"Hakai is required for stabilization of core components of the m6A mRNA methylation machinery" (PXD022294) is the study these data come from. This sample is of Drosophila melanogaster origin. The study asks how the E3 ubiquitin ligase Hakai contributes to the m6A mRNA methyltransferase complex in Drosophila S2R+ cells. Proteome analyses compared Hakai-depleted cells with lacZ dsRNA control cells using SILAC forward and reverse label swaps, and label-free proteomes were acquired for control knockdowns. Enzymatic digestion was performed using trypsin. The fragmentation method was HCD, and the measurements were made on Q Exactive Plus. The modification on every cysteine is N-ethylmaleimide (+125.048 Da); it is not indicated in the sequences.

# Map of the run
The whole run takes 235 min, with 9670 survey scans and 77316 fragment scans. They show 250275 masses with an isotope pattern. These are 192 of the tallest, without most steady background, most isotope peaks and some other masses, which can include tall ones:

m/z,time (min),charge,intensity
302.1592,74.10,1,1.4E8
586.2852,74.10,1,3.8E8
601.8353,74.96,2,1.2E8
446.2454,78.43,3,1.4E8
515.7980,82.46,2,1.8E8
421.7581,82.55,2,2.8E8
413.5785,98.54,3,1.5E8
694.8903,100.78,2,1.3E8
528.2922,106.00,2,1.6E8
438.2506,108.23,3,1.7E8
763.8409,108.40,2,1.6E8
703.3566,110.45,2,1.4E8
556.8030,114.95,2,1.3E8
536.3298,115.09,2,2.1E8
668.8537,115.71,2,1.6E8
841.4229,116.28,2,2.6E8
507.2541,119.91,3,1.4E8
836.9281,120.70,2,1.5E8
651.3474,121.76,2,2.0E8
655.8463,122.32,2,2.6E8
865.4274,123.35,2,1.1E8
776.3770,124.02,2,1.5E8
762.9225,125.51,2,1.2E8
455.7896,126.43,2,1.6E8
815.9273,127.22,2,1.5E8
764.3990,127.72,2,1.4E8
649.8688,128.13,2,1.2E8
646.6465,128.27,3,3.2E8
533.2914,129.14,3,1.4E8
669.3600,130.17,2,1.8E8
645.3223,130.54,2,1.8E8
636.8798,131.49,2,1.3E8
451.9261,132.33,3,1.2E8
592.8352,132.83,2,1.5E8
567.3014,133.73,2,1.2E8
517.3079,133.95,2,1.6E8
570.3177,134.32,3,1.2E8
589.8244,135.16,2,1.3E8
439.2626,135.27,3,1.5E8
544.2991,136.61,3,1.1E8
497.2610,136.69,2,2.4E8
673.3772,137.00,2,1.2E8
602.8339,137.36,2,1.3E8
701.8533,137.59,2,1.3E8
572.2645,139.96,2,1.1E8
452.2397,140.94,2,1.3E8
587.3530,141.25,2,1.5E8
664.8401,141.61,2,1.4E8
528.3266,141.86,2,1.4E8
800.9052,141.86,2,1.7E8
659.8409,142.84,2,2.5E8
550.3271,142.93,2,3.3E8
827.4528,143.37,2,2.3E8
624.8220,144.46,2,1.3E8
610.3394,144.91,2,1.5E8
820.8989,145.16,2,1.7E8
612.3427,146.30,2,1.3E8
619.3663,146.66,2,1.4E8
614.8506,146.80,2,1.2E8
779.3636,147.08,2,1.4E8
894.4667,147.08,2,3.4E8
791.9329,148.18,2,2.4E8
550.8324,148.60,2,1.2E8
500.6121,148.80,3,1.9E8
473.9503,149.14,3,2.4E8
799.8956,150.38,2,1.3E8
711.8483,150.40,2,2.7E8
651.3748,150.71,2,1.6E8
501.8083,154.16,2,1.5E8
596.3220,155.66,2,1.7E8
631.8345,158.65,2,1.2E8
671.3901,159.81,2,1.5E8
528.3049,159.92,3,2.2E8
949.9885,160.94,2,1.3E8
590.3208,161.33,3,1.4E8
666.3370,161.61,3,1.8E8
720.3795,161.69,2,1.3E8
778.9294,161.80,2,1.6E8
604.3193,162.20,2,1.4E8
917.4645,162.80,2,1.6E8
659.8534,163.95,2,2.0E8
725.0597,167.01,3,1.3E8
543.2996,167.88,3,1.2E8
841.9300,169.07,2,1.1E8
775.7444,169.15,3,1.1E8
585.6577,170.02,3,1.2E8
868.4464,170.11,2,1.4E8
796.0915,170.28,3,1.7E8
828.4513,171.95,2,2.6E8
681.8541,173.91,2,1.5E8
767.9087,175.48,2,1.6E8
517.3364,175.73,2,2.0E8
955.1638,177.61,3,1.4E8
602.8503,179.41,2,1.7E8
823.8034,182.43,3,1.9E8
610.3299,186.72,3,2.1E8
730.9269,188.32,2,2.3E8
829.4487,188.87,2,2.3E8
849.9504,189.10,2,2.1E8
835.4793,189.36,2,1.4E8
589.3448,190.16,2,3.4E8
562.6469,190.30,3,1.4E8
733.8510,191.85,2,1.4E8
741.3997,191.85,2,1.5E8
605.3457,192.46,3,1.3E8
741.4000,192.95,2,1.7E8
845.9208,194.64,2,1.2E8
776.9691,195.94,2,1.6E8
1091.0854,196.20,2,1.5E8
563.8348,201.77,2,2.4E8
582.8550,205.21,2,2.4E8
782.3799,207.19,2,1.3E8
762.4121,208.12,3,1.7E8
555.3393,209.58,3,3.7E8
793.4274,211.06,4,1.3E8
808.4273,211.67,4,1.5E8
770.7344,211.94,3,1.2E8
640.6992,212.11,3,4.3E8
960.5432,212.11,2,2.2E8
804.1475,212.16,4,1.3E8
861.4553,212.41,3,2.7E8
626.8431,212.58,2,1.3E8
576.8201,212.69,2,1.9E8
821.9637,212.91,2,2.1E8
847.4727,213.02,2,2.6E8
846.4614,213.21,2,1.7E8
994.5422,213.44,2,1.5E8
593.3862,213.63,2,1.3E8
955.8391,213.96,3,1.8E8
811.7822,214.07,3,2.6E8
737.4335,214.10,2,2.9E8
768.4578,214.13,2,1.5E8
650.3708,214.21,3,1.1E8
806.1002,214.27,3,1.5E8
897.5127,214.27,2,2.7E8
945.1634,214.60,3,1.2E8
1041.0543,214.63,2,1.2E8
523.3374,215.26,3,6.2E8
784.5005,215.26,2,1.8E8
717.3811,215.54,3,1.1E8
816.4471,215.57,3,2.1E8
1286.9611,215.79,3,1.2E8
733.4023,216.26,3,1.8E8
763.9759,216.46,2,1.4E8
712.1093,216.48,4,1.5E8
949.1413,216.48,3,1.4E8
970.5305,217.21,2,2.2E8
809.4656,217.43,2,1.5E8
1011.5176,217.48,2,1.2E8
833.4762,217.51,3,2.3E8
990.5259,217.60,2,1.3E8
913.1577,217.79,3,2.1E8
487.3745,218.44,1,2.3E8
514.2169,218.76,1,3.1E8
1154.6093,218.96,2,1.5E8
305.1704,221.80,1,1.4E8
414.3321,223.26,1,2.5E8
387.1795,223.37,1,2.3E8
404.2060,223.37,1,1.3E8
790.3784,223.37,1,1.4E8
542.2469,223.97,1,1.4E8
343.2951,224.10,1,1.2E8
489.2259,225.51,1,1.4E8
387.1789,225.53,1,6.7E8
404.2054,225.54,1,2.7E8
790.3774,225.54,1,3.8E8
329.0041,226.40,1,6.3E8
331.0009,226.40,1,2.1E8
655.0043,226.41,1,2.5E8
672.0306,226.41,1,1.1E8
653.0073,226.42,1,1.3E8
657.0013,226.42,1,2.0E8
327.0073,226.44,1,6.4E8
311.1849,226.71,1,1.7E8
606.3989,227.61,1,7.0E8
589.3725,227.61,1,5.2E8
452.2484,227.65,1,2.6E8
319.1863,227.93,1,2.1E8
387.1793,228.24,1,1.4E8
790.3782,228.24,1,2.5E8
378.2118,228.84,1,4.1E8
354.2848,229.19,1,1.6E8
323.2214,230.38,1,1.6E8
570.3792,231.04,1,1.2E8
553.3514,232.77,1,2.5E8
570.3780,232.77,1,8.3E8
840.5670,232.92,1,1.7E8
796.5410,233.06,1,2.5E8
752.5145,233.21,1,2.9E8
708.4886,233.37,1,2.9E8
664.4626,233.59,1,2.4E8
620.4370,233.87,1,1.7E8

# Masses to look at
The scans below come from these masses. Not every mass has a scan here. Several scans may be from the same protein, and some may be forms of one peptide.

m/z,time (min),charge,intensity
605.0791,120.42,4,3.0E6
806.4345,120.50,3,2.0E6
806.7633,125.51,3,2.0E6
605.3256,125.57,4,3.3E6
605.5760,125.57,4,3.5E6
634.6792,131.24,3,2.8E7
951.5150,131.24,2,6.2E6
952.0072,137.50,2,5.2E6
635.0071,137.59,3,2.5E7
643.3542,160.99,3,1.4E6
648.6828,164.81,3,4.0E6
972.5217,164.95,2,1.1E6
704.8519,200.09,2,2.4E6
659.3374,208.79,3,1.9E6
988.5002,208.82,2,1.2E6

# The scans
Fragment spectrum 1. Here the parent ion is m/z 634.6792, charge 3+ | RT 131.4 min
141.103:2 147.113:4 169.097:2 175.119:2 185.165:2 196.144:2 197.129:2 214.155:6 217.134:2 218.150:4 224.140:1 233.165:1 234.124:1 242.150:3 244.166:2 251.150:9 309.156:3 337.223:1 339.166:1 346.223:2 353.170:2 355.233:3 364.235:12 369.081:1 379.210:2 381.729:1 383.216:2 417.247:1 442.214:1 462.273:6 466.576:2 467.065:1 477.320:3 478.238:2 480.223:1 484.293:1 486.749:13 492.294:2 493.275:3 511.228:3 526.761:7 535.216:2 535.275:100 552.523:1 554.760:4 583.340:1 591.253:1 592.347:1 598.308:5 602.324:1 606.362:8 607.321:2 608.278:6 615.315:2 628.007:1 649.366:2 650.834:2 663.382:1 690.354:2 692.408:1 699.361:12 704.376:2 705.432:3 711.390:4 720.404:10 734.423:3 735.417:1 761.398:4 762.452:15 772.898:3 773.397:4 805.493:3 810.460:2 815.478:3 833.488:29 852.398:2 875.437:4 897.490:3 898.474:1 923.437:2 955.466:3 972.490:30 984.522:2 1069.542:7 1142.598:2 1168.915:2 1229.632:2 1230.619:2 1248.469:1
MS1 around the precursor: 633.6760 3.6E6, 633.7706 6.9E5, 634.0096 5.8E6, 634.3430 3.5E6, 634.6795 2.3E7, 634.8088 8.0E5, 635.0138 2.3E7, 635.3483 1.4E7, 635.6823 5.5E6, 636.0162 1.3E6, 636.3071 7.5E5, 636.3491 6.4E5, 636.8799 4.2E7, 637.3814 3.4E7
Top candidate: LHIIEVGAPPNGNQPFAK [0.99]
From: Clathrin heavy chain (Chc, P29742)
What each peak is:
ion	m/z
y10^2	535.275
y9	972.490
b8	833.488
b7	762.452
y9^2	486.749
b3	364.235
b2	251.150
b5	606.362
y10	1069.542
y10-NH3^2	526.761
y4	462.273
int. PPNGNQ	608.278
y1	147.113
y7	761.398
y2	218.150
y8	875.437
a8	805.493
b8-H2O	815.478
b4	477.320
int. PPN	309.156
y9-NH3	955.466
int. HIIE	493.275
b6	705.432
int. PNGNQ	511.228
int. AP	169.097
y6	704.376
y9-NH3^2	478.238
int. AP-CO	141.103
b3-H2O	346.223
int. PPNGN	480.223
b7^2	381.729
b8^2	417.247

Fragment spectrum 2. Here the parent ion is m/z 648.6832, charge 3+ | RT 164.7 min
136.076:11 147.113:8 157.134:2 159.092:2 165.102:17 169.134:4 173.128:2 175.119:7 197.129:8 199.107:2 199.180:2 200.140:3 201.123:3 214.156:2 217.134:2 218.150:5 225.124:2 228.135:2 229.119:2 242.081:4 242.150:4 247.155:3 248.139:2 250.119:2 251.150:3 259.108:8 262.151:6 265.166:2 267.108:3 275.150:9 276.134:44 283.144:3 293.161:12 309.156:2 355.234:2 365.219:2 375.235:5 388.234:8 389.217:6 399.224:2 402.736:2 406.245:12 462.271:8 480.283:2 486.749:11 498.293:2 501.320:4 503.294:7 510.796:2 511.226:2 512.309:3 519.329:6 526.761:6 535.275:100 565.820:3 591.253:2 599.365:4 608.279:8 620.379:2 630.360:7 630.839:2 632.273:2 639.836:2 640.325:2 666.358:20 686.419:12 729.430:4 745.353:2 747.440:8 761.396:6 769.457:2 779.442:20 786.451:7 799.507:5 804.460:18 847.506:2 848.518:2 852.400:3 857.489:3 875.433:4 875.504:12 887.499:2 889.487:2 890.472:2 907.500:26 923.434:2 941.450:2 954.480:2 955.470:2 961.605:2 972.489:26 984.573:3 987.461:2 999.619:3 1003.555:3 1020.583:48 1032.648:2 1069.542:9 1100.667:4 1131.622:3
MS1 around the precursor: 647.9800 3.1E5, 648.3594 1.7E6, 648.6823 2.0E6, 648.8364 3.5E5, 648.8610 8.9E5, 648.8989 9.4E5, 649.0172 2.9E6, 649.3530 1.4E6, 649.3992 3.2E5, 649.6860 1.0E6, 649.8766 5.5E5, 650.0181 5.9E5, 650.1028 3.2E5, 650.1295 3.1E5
Against scan 1, this peptide measures about 42.01 Da heavier. Recurring here: scan 1's y2, y4, y7, y8, y9, y9^2, y10 and y10^2. Shifted by that mass: that scan's b2 to 293.161, b3 to 406.245, b4 to 519.329, b6 to 747.440, b7 to 804.460.
Top candidate: (ac)-LHIIEVGAPPNGNQPFAK [0.80] or something else [0.20]
From: Clathrin heavy chain (Chc, P29742), if the peptide is right
What each peak is:
ion	m/z
y10^2	535.275
y9	972.489
b7	804.460
b2	293.161
b8	875.504
b3	406.245
y9^2	486.749
y10	1069.542
b2-H2O	275.150
y1	147.113
y4	462.271
int. PPNGNQ	608.279
b3-H2O	388.234
b6	747.440
b5-H2O	630.360
b7-H2O	786.451
b4	519.329
y10-NH3^2	526.761
y7	761.396
y2	218.150
b4-H2O	501.320
b6-H2O	729.430
y8	875.433
b8-H2O	857.489
y2-H2O	200.140
int. HI	251.150
y2-NH3	201.123
y13-NH3^2	640.325
int. VGA	228.135
int. PPN	309.156
y9-NH3	955.470
int. IEVG	399.224
int. EV	229.119
y3	365.219
a8	847.506
int. PNGNQ	511.226
b7^2	402.736
a2	265.166

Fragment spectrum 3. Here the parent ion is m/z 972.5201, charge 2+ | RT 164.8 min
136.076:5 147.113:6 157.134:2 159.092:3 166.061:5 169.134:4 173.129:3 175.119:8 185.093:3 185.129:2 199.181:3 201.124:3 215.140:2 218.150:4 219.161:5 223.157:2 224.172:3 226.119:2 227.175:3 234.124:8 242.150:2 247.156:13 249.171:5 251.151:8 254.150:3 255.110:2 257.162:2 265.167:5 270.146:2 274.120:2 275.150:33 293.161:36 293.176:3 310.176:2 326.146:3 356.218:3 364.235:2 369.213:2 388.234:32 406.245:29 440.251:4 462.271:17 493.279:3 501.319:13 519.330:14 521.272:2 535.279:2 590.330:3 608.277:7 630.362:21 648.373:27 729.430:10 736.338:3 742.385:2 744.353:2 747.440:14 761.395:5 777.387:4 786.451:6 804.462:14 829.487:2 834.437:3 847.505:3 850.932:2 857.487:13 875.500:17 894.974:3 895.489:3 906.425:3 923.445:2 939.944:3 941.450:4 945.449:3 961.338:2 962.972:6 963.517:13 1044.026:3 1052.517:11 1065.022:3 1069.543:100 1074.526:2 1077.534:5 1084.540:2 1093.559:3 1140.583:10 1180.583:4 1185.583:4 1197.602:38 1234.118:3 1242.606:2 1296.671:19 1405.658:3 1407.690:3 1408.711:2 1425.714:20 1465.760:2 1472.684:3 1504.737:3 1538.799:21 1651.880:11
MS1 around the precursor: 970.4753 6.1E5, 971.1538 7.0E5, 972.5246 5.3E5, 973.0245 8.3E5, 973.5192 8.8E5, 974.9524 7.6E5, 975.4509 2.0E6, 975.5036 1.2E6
Compared with scan 1, this peptide measures about 42.01 Da heavier. Shared peaks include scan 1's y1, y2, y4, y7, y10 and y10^2. Moved by the same mass: scan 1's b2 to 293.161, b3 to 406.245, b4 to 519.330, b5 to 648.373, b6 to 747.440.
Top candidate: (ac)-LHIIEVGAPPNGNQPFAK [0.85] or something else [0.15]
From: Clathrin heavy chain (Chc, P29742)
What each peak is:
ion	m/z
y10	1069.543
y12	1197.602
b2	293.161
b2-H2O	275.150
b3-H2O	388.234
b3	406.245
b5	648.373
b5-H2O	630.362
y15	1538.799
y14	1425.714
y13	1296.671
b8	875.500
y4	462.271
b4	519.330
b6	747.440
b7	804.462
b4-H2O	501.319
p-H2O^2	963.517
b8-H2O	857.487
y16	1651.880
y10-NH3	1052.517
b6-H2O	729.430
y11	1140.583
int. HI	251.151
int. PPNGNQ	608.277
y1	147.113
b7-H2O	786.451
a2	265.167
y7	761.395
y2	218.150
y12-NH3	1180.583
y2-NH3	201.124
y14-H2O	1407.690
a8	847.505
int. II-CO	199.181
int. HIIE	493.279
y17^2	894.974
y5	590.330
int. II	227.175
int. IIE	356.218
y10^2	535.279
int. HI-CO	223.157
int. HII	364.235
int. QP	226.119

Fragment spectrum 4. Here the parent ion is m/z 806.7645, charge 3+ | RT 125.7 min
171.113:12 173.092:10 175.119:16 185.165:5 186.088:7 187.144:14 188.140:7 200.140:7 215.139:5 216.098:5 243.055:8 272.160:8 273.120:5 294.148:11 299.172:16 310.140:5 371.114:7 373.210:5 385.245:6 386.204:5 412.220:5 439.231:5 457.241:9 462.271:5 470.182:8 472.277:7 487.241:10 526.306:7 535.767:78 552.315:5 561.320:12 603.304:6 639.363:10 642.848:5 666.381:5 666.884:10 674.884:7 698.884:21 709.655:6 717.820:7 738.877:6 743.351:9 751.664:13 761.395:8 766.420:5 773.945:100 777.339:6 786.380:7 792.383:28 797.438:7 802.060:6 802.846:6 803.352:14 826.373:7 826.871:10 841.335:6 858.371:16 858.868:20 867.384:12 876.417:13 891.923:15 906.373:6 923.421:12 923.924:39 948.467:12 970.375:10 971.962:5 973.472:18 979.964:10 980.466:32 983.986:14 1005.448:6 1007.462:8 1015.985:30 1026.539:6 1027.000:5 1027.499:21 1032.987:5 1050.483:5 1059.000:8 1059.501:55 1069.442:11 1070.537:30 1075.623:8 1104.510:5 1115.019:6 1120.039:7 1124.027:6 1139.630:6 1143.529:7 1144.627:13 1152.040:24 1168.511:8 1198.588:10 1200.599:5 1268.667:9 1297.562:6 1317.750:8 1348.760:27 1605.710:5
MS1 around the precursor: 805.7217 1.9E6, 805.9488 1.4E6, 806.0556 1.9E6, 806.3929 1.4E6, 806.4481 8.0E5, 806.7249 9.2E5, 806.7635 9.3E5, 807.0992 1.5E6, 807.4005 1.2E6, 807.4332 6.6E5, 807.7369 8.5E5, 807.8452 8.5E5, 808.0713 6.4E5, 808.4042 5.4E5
Top candidate: TATGGKLHIIEVGAPPN(deam)GNQPFAK [0.90]
From: Clathrin heavy chain (Chc, P29742)
What each peak is:
ion	m/z
y10^2	535.767
y10	1070.537
b14	1348.760
y9	973.472
y8	876.417
b11^2	561.320
y12	1198.588
b13^2	639.363
y9^2	487.241
b2	173.092
y7	761.395
y2-H2O	200.140
b14^2	674.884
int. PPN(deam)	310.140
b11-H2O^2	552.315
b8	766.420
int. TGG	216.098
y4	462.271

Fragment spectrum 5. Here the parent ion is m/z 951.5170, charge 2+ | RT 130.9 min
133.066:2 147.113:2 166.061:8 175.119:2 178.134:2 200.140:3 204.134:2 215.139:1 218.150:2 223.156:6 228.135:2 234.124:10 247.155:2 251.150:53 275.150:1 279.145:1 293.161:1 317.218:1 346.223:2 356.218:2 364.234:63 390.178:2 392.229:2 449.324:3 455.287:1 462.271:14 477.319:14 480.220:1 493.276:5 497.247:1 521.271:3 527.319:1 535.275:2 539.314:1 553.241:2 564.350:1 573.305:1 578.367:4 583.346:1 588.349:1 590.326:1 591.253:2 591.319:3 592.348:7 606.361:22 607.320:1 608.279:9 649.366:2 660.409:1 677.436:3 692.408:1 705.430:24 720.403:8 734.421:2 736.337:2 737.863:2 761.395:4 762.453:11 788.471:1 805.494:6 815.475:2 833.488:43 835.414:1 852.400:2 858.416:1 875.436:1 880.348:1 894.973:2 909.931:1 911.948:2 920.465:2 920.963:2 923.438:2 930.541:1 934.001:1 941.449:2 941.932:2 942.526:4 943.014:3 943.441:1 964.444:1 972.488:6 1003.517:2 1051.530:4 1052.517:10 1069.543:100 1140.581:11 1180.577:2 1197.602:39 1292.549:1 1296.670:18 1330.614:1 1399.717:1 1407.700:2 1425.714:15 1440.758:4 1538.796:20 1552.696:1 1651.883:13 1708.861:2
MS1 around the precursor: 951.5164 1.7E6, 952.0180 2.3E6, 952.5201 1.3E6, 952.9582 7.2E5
Same neutral mass as scan 1, at another charge and at about the same time. Shared peaks include that scan's y1, y2, y4, y7, y8, y9, y10 and y10^2.
Top candidate: LHIIEVGAPPNGNQPFAK [0.99]
From: Clathrin heavy chain (Chc, P29742)
What each peak is:
ion	m/z
y10	1069.543
b3	364.234
b2	251.150
b8	833.488
y12	1197.602
b6	705.430
b5	606.361
y15	1538.796
y13	1296.670
y14	1425.714
b4	477.319
y4	462.271
y16	1651.883
b7	762.453
y11	1140.581
y10-NH3	1052.517
int. PPNGNQ	608.279
y9	972.488
a8	805.494
a2	223.156
int. HIIE	493.276
b14	1440.758
y7	761.395
a5	578.367
y2-H2O	200.140
b12-NH3^2	591.319
a4	449.324
a6	677.436
b8-H2O	815.475
y1	147.113
y12-NH3	1180.577
y2	218.150
y10^2	535.275
int. VGA	228.135
y17^2	894.973
y14-H2O	1407.700
int. IIE	356.218
b3-H2O	346.223
b9	930.541
y5-NH3	573.305
b5-H2O	588.349
int. PPNGN	480.220
y8	875.436
y8-NH3	858.416
y5	590.326
int. IIEV	455.287

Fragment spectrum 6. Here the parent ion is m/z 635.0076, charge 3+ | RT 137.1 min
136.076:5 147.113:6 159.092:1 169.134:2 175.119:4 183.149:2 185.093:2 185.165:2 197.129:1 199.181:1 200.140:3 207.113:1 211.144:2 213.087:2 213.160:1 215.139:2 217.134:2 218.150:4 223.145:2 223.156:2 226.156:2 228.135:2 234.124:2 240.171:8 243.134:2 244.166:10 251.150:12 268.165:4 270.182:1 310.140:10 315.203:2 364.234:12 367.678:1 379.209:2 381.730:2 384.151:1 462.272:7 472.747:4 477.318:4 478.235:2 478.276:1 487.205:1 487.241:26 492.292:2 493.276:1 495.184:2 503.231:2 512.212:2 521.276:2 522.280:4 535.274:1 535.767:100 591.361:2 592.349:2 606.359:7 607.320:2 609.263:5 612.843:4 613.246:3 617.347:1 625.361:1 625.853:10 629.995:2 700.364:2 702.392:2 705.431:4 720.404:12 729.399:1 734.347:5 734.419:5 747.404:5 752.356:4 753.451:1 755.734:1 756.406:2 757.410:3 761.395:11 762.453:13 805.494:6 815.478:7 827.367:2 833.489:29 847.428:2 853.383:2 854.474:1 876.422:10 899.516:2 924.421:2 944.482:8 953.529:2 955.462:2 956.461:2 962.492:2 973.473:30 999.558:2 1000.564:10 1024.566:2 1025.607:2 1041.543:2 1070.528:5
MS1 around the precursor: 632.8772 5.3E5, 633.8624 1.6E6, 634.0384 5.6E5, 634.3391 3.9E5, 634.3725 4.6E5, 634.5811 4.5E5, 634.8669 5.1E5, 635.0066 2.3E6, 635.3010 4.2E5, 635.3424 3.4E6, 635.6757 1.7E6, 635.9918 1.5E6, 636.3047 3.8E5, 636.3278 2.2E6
Against scan 5, this peptide measures about 0.98 Da heavier. Shared peaks include scan 5's b5, b6, b7, b8, y1, y2, y4 and y7. Shifted by that mass, divided by the ion's charge: that scan's y8 to 876.422, y9 to 973.473, y10 to 1070.528, y10^2 to 535.767.
Top candidate: LHIIEVGAPPN(deam)GNQPFAK [0.98]
From: Clathrin heavy chain (Chc, P29742)
What each peak is:
ion	m/z
y10^2	535.767
y9	973.473
b8	833.489
y9^2	487.241
b7	762.453
b2	251.150
b3	364.234
y7	761.395
y8	876.422
int. PPN(deam)	310.140
b5	606.359
y4	462.272
b8-H2O	815.478
y1	147.113
a8	805.494
int. PPN(deam)GNQ	609.263
y10	1070.528
b4	477.318
b6	705.431
y2	218.150
y2-H2O	200.140
int. PN(deam)GNQ	512.212
int. PN(deam)	213.087
int. IE-CO	215.139
a2	223.156
int. PN(deam)-CO	185.093
b7^2	381.730
int. IE	243.134
int. VGA	228.135
int. HIIE	493.276
int. PN(deam)GN	384.151

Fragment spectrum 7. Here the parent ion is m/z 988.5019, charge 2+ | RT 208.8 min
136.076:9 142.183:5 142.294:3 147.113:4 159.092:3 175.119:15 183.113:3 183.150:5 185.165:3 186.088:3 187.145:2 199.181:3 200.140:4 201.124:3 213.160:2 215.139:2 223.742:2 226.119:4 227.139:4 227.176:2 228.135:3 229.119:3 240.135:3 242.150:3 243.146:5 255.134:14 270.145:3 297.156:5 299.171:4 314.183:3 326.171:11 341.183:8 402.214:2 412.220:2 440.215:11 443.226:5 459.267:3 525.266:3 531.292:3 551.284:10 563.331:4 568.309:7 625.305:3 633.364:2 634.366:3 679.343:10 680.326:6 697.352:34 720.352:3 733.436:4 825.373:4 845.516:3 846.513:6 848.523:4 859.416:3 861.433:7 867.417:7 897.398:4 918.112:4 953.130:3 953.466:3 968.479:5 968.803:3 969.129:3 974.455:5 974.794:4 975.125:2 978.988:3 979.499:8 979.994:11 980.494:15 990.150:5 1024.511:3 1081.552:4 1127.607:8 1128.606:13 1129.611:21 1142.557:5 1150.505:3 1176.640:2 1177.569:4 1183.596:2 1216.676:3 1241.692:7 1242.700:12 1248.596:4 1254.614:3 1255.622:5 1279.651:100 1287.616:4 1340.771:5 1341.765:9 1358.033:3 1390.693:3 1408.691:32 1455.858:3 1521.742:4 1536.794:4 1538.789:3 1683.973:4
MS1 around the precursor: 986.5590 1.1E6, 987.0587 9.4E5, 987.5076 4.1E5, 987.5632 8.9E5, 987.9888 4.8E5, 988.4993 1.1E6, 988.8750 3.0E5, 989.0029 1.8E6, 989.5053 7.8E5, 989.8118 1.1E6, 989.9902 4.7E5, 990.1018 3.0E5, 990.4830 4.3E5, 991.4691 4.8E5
Top candidate: (+26)-IDANKEPTTLFCFAVR [0.90]
From: Clathrin heavy chain (Chc, P29742)
What each peak is:
ion	m/z
y10	1279.651
b6	697.352
y11	1408.691
y7	980.494
y1	175.119
b2	255.134
p-NH3^2	979.994
b4	440.215
b3	326.171
b6-H2O	679.343
b5-NH3	551.284
p-H2O^2	979.499
y6	867.417
y14^2	861.433
b5	568.309
b6-NH3	680.326
int. ANKE	443.226
int. NK	243.146
a2	227.139
y8	1081.552
y12	1536.794
int. ANK	314.183
y5	720.352
int. AN	186.088
y11-H2O	1390.693
a4	412.220
int. TL	215.139
int. TL-CO	187.145

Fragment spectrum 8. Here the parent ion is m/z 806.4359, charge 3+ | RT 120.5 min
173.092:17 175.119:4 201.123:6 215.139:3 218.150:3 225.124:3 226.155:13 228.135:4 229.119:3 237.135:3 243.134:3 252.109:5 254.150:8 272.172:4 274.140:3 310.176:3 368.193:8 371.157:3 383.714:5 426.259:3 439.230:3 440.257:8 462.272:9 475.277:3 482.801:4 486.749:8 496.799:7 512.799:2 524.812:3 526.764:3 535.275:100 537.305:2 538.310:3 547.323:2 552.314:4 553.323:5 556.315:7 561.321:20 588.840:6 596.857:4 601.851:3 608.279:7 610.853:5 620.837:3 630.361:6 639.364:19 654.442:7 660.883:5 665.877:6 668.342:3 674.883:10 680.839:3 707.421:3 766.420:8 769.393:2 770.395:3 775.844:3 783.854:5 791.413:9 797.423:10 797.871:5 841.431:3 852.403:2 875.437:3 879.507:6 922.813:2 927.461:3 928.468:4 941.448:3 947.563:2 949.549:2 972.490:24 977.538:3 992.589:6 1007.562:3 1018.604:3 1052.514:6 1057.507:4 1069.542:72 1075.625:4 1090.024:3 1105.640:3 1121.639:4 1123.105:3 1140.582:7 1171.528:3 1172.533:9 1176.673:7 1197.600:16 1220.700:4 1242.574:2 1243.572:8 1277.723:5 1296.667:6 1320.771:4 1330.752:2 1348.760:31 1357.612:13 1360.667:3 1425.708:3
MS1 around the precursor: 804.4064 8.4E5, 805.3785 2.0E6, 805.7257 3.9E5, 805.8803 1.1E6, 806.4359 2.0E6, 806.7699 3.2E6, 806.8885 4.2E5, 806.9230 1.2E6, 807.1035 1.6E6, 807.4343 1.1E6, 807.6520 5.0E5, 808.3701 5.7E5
Against scan 4, the neutral mass is about 0.99 Da lighter. The peaks in common include scan 4's b2, b8, b11^2, b13^2, b14, b14^2 and y4. Moved by the same mass, divided by the ion's charge: that scan's y8 to 875.437, y9 to 972.490, y9^2 to 486.749, y10 to 1069.542, y10^2 to 535.275.
Top candidate: TATGGKLHIIEVGAPPNGNQPFAK [0.99]
From: Clathrin heavy chain (Chc, P29742)
What each peak is:
ion	m/z
y10^2	535.275
y10	1069.542
b14	1348.760
y9	972.490
b11^2	561.321
b13^2	639.364
b2	173.092
y12	1197.600
b14^2	674.883
y4	462.272
b8	766.420
y9^2	486.749
b9^2	440.257
y11	1140.582
b10^2	496.799
int. PPNGNQ	608.279
b9	879.507
b10	992.589
b13-H2O^2	630.361
y2-NH3	201.123
b14-H2O^2	665.877
y13	1296.667
y10-NH3	1052.514
b13	1277.723
b12^2	610.853
b8^2	383.714
b11-H2O^2	552.314
b12	1220.700
b11	1121.639
a14	1320.771
int. VGA	228.135
y2	218.150
y8	875.437
y14	1425.708
int. IE-H2O	225.124
y10-NH3^2	526.764
int. EV	229.119
b12-H2O^2	601.851
y22^2	1123.105
int. IE	243.134
int. IE-CO	215.139
b3	274.140
b14-H2O	1330.752

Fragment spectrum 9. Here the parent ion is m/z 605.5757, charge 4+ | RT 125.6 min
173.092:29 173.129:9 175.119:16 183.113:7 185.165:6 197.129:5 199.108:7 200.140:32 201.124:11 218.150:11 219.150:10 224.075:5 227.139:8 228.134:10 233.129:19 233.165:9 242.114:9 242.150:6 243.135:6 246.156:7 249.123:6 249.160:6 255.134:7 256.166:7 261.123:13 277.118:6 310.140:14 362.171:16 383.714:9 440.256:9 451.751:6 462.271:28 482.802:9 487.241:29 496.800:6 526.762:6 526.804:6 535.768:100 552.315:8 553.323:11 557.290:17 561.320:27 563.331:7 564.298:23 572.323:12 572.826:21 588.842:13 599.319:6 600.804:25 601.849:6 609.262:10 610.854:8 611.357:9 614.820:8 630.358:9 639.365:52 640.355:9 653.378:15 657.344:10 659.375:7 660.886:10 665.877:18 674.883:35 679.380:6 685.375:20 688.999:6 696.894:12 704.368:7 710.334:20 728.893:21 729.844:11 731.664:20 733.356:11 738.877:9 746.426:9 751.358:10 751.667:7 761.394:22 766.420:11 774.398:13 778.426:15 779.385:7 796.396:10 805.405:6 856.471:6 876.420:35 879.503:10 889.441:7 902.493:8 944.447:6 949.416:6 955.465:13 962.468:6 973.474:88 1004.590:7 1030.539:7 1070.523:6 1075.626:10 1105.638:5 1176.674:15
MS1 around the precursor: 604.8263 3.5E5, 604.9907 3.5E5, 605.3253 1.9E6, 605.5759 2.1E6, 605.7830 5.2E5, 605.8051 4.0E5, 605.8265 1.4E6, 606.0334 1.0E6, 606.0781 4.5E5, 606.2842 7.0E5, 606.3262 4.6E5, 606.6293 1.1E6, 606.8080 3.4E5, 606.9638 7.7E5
Top candidate: TATGGKLHIIEVGAPPN(deam)GNQPFAK picked at isotope +1 [0.90]
From: Clathrin heavy chain (Chc, P29742)
What each peak is:
ion	m/z
y10^2	535.768
y9	973.474
b13^2	639.365
y8	876.420
b14^2	674.883
y2-H2O	200.140
y9^2	487.241
b2	173.092
y4	462.271
b11^2	561.320
y7	761.394
b14-H2O^2	665.877
int. PPN(deam)	310.140
y2-NH3	201.124
y2	218.150
b8	766.420
int. VGA	228.134
b9	879.503
int. PPN(deam)GNQ	609.262
b9^2	440.256
b7-H2O	611.357
b13-H2O^2	630.358
b8^2	383.714
b12^2	610.854
b11-H2O^2	552.315
y3^2	183.113
y6	704.368
b12-H2O^2	601.849
b10^2	496.800
int. IE	243.135
y10	1070.523

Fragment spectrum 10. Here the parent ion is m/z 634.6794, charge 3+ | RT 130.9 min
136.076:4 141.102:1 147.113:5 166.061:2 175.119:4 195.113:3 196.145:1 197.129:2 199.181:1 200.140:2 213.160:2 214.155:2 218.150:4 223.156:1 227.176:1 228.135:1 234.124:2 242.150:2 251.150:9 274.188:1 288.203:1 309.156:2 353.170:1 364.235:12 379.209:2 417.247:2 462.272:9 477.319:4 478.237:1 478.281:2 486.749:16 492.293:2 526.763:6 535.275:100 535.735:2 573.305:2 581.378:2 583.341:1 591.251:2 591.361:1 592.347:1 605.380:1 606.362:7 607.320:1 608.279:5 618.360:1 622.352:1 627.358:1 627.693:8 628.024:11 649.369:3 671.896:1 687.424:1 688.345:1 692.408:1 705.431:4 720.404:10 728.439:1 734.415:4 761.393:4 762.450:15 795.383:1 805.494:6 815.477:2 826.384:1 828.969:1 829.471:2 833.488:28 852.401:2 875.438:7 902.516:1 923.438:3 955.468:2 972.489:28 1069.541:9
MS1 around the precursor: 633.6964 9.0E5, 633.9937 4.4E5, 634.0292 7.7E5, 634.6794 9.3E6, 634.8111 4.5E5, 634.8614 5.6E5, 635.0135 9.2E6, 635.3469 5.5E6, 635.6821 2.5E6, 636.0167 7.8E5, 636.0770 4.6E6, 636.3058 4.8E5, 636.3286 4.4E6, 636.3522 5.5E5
Same precursor as scan 1 and at about the same time. The peaks in common include scan 1's y2, y4, y7, y8, y9, y9^2, y10 and y10^2.
Top candidate: LHIIEVGAPPNGNQPFAK [0.99]
From: Clathrin heavy chain (Chc, P29742)
What each peak is:
ion	m/z
y10^2	535.275
b8	833.488
y9	972.489
y9^2	486.749
b7	762.450
b3	364.235
y10	1069.541
b2	251.150
y4	462.272
y8	875.438
b5	606.362
y10-NH3^2	526.763
a8	805.494
int. PPNGNQ	608.279
y1	147.113
b6	705.431
y7	761.393
b4	477.319
y2	218.150
int. PP	195.113
int. PPN	309.156
y9-NH3	955.468
y2-H2O	200.140
b8^2	417.247
y5-NH3	573.305
b8-H2O	815.477
y9-NH3^2	478.237
int. VGA	228.135
int. II	227.176
a2	223.156
b6-H2O	687.424
int. II-CO	199.181

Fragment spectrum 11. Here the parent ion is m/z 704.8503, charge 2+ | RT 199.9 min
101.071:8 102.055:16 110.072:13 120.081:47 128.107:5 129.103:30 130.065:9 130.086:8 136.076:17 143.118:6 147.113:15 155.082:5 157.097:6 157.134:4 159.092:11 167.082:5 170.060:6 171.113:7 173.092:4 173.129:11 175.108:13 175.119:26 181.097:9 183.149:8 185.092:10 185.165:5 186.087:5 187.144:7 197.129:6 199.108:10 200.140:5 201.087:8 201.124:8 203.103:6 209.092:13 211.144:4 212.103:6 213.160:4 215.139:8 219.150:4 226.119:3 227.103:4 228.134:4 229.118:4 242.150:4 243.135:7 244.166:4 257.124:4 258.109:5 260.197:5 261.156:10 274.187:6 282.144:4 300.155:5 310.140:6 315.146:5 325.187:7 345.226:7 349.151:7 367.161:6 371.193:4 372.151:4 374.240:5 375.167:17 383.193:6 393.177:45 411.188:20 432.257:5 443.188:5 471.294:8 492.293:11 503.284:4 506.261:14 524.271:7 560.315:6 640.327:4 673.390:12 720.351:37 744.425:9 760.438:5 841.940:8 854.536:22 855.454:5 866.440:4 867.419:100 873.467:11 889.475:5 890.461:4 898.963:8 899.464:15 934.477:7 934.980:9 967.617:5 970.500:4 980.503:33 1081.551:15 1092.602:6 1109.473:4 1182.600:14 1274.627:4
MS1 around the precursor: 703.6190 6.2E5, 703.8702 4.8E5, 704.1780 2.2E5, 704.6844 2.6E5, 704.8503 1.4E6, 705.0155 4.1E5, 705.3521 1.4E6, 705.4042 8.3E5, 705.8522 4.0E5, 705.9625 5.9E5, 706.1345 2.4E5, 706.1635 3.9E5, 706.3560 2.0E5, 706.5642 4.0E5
Against scan 7, this peptide measures about 567.30 Da lighter. Shared peaks include that scan's y1, y5, y6, y7 and y8.
Top candidate: EPTTLFCFAVR [0.99]
From: Clathrin heavy chain (Chc, P29742)
What each peak is:
ion	m/z
y6	867.419
immonium F	120.081
y5	720.351
y7	980.503
y1	175.119
b4-H2O	411.188
a1	102.055
y8	1081.551
y9	1182.600
b2-H2O	209.092
y4	492.293
a2	199.108
b5-H2O	524.271
y3	345.226
b3-H2O	310.140
y2	274.187
a3	300.155
y10^2	640.327
b2	227.103

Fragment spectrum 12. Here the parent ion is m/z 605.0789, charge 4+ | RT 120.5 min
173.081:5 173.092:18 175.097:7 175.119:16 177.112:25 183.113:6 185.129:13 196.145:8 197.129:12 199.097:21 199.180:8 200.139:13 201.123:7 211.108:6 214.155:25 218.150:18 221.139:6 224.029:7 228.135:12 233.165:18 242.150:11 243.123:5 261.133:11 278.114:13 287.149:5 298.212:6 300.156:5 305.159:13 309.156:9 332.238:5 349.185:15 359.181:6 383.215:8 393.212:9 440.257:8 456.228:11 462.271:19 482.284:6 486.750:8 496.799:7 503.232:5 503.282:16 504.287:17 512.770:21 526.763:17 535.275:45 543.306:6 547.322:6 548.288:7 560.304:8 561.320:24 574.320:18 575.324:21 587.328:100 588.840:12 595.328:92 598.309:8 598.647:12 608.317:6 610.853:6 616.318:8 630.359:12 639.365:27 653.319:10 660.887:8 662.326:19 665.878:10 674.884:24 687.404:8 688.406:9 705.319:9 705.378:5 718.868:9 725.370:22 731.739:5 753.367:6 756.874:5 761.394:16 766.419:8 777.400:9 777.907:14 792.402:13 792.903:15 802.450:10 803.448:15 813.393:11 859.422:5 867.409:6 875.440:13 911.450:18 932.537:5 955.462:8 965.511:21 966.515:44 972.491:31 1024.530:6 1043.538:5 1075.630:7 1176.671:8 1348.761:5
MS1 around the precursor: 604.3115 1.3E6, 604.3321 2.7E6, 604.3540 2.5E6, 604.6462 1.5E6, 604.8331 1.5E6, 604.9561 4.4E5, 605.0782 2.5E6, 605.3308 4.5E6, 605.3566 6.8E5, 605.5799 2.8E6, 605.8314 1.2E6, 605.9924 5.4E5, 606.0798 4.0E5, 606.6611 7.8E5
Same neutral mass as scan 8, in a different charge state and at about the same time. Recurring here: scan 8's b14, b14^2, y2, y4, y8, y9, y9^2 and y10^2.
Top candidate: TATGGKLHIIEVGAPPNGNQPFAK [0.99]
From: Clathrin heavy chain (Chc, P29742)
What each peak is:
ion	m/z
y10^2	535.275
y9	972.491
b13^2	639.365
b14^2	674.884
b11^2	561.320
y4	462.271
b2	173.092
y2	218.150
y10-NH3^2	526.763
y7	761.394
y2-H2O	200.139
y8	875.440
int. VGA	228.135
b13-H2O^2	630.359
b14-H2O^2	665.878
int. PPN	309.156
y9^2	486.750
y9-NH3	955.462
b9^2	440.257
b8	766.419
b10^2	496.799
y2-NH3	201.123
y3^2	183.113
b12^2	610.853
b14	1348.761

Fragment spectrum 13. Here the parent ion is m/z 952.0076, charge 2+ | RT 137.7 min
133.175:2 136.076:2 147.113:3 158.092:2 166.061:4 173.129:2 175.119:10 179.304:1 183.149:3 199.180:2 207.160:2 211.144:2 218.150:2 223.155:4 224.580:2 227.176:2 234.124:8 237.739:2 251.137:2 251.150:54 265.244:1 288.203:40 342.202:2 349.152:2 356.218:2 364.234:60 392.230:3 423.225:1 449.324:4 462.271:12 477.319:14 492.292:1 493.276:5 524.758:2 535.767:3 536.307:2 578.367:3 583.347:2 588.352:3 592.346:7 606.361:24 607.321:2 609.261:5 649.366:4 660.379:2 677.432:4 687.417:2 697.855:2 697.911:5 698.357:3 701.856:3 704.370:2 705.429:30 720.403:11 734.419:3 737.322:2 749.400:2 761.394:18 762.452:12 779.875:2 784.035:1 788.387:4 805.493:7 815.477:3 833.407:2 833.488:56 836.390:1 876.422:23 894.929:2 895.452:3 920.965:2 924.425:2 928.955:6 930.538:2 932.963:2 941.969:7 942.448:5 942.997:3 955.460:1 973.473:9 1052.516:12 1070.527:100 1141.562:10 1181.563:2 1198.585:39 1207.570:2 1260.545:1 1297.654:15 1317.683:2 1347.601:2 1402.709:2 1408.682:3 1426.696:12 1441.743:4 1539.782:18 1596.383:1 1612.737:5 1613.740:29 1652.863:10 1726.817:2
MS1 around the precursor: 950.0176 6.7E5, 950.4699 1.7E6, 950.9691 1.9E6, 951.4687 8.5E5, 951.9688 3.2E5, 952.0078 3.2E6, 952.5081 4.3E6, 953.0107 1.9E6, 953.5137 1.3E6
The same neutral mass as scan 6, in a different charge state. Shared peaks include scan 6's y1, y2, y4, y7, y8, y9, y10 and y10^2.
Top candidate: LHIIEVGAPPN(deam)GNQPFAK [0.99]
From: Clathrin heavy chain (Chc, P29742)
What each peak is:
ion	m/z
y10	1070.527
b3	364.234
b8	833.488
b2	251.150
y12	1198.585
b6	705.429
b5	606.361
y8	876.422
y15	1539.782
y7	761.394
y13	1297.654
b4	477.319
y4	462.271
y14	1426.696
b7	762.452
y11	1141.562
y16	1652.863
y9	973.473
a8	805.493
int. PPN(deam)GNQ	609.261
int. HIIE	493.276
b14	1441.743
a6	677.432
a2	223.155
a4	449.324
a5	578.367
b8-H2O	815.477
p-H2O^2	942.997
y14-H2O	1408.682
y1	147.113
b5-H2O	588.352
y10^2	535.767
y2	218.150
int. II	227.176
int. II-CO	199.180
b9	930.538
b6-H2O	687.417
int. IIE	356.218
y6	704.370
y12-NH3	1181.563
int. IEV	342.202

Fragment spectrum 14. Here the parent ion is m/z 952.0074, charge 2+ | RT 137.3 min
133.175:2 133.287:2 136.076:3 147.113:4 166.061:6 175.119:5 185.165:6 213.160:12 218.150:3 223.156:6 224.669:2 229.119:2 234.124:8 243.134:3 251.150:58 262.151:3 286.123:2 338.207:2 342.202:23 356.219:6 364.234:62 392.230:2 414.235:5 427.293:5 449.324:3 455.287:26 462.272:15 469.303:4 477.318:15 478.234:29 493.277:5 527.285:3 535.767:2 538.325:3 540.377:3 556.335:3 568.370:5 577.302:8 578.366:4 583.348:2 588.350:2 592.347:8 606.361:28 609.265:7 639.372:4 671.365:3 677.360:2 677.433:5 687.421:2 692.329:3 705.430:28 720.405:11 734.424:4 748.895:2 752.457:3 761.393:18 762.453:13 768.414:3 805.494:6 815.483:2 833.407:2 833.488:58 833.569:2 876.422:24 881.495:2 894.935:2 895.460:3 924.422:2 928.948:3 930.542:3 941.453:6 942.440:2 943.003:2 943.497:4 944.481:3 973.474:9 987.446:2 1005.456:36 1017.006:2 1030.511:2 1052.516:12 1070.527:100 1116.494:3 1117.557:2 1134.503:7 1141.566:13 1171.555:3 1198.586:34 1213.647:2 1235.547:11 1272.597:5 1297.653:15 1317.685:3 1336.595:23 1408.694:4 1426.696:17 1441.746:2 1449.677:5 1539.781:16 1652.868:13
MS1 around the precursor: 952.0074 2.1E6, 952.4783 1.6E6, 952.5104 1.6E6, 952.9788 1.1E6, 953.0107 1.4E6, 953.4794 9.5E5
Same precursor as scan 13 and at about the same time. Shared peaks include scan 13's y10, y10^2, y11, y12, y13, y14, y15 and y16.
Top candidate: LHIIEVGAPPN(deam)GNQPFAK [0.98]
From: Clathrin heavy chain (Chc, P29742)
What each peak is:
ion	m/z
y10	1070.527
b3	364.234
b8	833.488
b2	251.150
y12	1198.586
b5	606.361
b6	705.430
int. IIEV	455.287
y8	876.422
int. IEV	342.202
y7	761.393
y14	1426.696
y15	1539.781
y13	1297.653
y4	462.272
b4	477.318
b7	762.453
y16	1652.868
y11	1141.566
y9	973.474
int. PPN(deam)GNQ	609.265
a8	805.494
a2	223.156
int. IIE	356.219
a6	677.433
int. HIIE	493.277
p-NH3^2	943.497
y14-H2O	1408.694
y1	147.113
a5	578.366
int. IE	243.134
y17^2	895.460
a4	449.324
b9	930.542
y2	218.150
b14	1441.746
p-H2O^2	943.003
b5-H2O	588.350
int. IIE-H2O	338.207
int. EV	229.119
y10^2	535.767
b8-H2O	815.483
b6-H2O	687.421

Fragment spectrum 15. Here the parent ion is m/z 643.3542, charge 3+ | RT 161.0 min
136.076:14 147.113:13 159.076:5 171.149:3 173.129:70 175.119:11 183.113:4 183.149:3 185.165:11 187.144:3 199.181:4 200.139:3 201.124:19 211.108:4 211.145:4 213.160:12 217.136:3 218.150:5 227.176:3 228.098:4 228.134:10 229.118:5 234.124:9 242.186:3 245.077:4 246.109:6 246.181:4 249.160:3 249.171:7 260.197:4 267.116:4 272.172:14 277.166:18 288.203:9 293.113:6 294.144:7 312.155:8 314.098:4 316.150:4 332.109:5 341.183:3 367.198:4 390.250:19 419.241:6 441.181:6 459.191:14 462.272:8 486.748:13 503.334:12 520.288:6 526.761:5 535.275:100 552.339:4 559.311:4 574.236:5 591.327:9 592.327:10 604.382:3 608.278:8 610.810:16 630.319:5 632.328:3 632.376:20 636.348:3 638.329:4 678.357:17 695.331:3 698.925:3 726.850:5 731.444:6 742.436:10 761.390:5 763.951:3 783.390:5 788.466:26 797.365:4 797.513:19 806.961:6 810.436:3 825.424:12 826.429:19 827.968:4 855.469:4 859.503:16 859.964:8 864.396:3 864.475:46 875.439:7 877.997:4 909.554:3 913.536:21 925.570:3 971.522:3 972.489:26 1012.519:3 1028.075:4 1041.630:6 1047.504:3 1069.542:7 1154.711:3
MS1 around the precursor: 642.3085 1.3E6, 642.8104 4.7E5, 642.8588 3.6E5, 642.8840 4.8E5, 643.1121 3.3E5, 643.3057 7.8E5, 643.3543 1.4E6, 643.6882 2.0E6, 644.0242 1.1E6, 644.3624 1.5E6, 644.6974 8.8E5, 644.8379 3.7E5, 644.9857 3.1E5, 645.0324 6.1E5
Relative to scan 5, this peptide measures about 26.02 Da heavier. Recurring here: scan 5's y1, y2, y4, y7, y8, y9, y10 and y10^2. Shifted by that mass: that scan's b2 to 277.166, b3 to 390.250, b4 to 503.334, b5 to 632.376, b6 to 731.444.
Top candidate: (+26)-LHIIEVGAPPNGNQPFAK [0.85] or something else [0.15]
From: Clathrin heavy chain (Chc, P29742)
What each peak is:
ion	m/z
y10^2	535.275
y9	972.489
b7	788.466
b5	632.376
y2-NH3	201.124
b3	390.250
b2	277.166
b8	859.503
y1	147.113
y9^2	486.748
b4	503.334
int. VGA	228.134
y4	462.272
int. PPNGNQ	608.278
y8	875.439
y10	1069.542
a2	249.171
b6	731.444
y10-NH3^2	526.761
y7	761.390
y2	218.150
y3^2	183.113
a5	604.382
y2-H2O	200.139

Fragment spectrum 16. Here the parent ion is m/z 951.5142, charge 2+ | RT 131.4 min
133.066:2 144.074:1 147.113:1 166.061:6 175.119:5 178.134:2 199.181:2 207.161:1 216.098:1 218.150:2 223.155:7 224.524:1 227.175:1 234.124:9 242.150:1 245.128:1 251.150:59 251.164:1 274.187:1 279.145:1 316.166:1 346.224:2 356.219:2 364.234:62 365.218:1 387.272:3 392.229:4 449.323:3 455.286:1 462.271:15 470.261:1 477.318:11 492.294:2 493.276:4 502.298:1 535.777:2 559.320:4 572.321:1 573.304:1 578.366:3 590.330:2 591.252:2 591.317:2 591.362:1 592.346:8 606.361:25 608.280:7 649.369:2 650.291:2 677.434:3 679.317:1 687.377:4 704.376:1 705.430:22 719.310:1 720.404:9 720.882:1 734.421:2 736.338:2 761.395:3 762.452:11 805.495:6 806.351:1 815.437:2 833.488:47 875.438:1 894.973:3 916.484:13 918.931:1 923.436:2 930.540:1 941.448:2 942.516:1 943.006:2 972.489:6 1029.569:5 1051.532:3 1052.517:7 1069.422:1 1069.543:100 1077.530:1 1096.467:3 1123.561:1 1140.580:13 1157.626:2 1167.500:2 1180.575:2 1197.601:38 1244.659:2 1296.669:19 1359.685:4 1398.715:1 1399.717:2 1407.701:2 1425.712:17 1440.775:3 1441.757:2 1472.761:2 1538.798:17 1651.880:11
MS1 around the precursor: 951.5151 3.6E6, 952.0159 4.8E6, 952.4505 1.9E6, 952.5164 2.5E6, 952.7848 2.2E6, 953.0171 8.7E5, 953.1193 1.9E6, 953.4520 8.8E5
Same neutral mass as scan 1, in a different charge state and at about the same time. Shared peaks include scan 1's y1, y2, y4, y6, y7, y8, y9 and y10.
Top candidate: LHIIEVGAPPNGNQPFAK [0.99]
From: Clathrin heavy chain (Chc, P29742)
What each peak is:
ion	m/z
y10	1069.543
b3	364.234
b2	251.150
b8	833.488
y12	1197.601
b5	606.361
b6	705.430
y13	1296.669
y14	1425.712
y15	1538.798
y4	462.271
y11	1140.580
b4	477.318
b7	762.452
y16	1651.880
int. PPNGNQ	608.280
y10-NH3	1052.517
a2	223.155
a8	805.495
y9	972.489
int. HIIE	493.276
a6	677.434
y7	761.395
a4	449.323
a5	578.366
y17^2	894.973
y2	218.150
b3-H2O	346.224
int. IIE	356.219
p-NH3^2	943.006
y12-NH3	1180.575
y14-H2O	1407.701
b12-NH3^2	591.317
y5	590.330
int. II-CO	199.181
y11-NH3	1123.561
p-H2O^2	942.516
int. II	227.175
int. PFA	316.166
y5-NH3	573.304
y8	875.438
int. IIEV	455.286
b9	930.540
b14^2	720.882
y1	147.113
int. PF	245.128
y3	365.218
y6	704.376

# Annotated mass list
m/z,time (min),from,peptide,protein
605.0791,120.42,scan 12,TATGGKLHIIEVGAPPNGNQPFAK,Chc
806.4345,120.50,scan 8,TATGGKLHIIEVGAPPNGNQPFAK,Chc
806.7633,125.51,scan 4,TATGGKLHIIEVGAPPN(deam)GNQPFAK,Chc
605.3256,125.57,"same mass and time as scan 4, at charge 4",TATGGKLHIIEVGAPPN(deam)GNQPFAK,Chc
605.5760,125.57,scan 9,TATGGKLHIIEVGAPPN(deam)GNQPFAK picked at isotope +1,Chc
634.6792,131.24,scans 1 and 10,LHIIEVGAPPNGNQPFAK,Chc
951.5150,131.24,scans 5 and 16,LHIIEVGAPPNGNQPFAK,Chc
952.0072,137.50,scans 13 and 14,LHIIEVGAPPN(deam)GNQPFAK,Chc
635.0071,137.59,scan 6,LHIIEVGAPPN(deam)GNQPFAK,Chc
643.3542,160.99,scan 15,(+26)-LHIIEVGAPPNGNQPFAK,Chc
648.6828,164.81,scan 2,(ac)-LHIIEVGAPPNGNQPFAK (uncertain),"Chc, if the peptide is right"
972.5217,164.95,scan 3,(ac)-LHIIEVGAPPNGNQPFAK,Chc
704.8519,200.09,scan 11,EPTTLFCFAVR,Chc
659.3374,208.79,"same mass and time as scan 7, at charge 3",(+26)-IDANKEPTTLFCFAVR,Chc
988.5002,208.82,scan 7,(+26)-IDANKEPTTLFCFAVR,Chc

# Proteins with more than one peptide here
- Scans 1, 3, 4, 5, 6, 7, 8, 9, 10, 11, 12, 13, 14, 15 and 16: 4 peptides of Clathrin heavy chain (Chc, P29742). These scans cover residues 206-245 of its 1678 residues. Scan 2 may belong here too.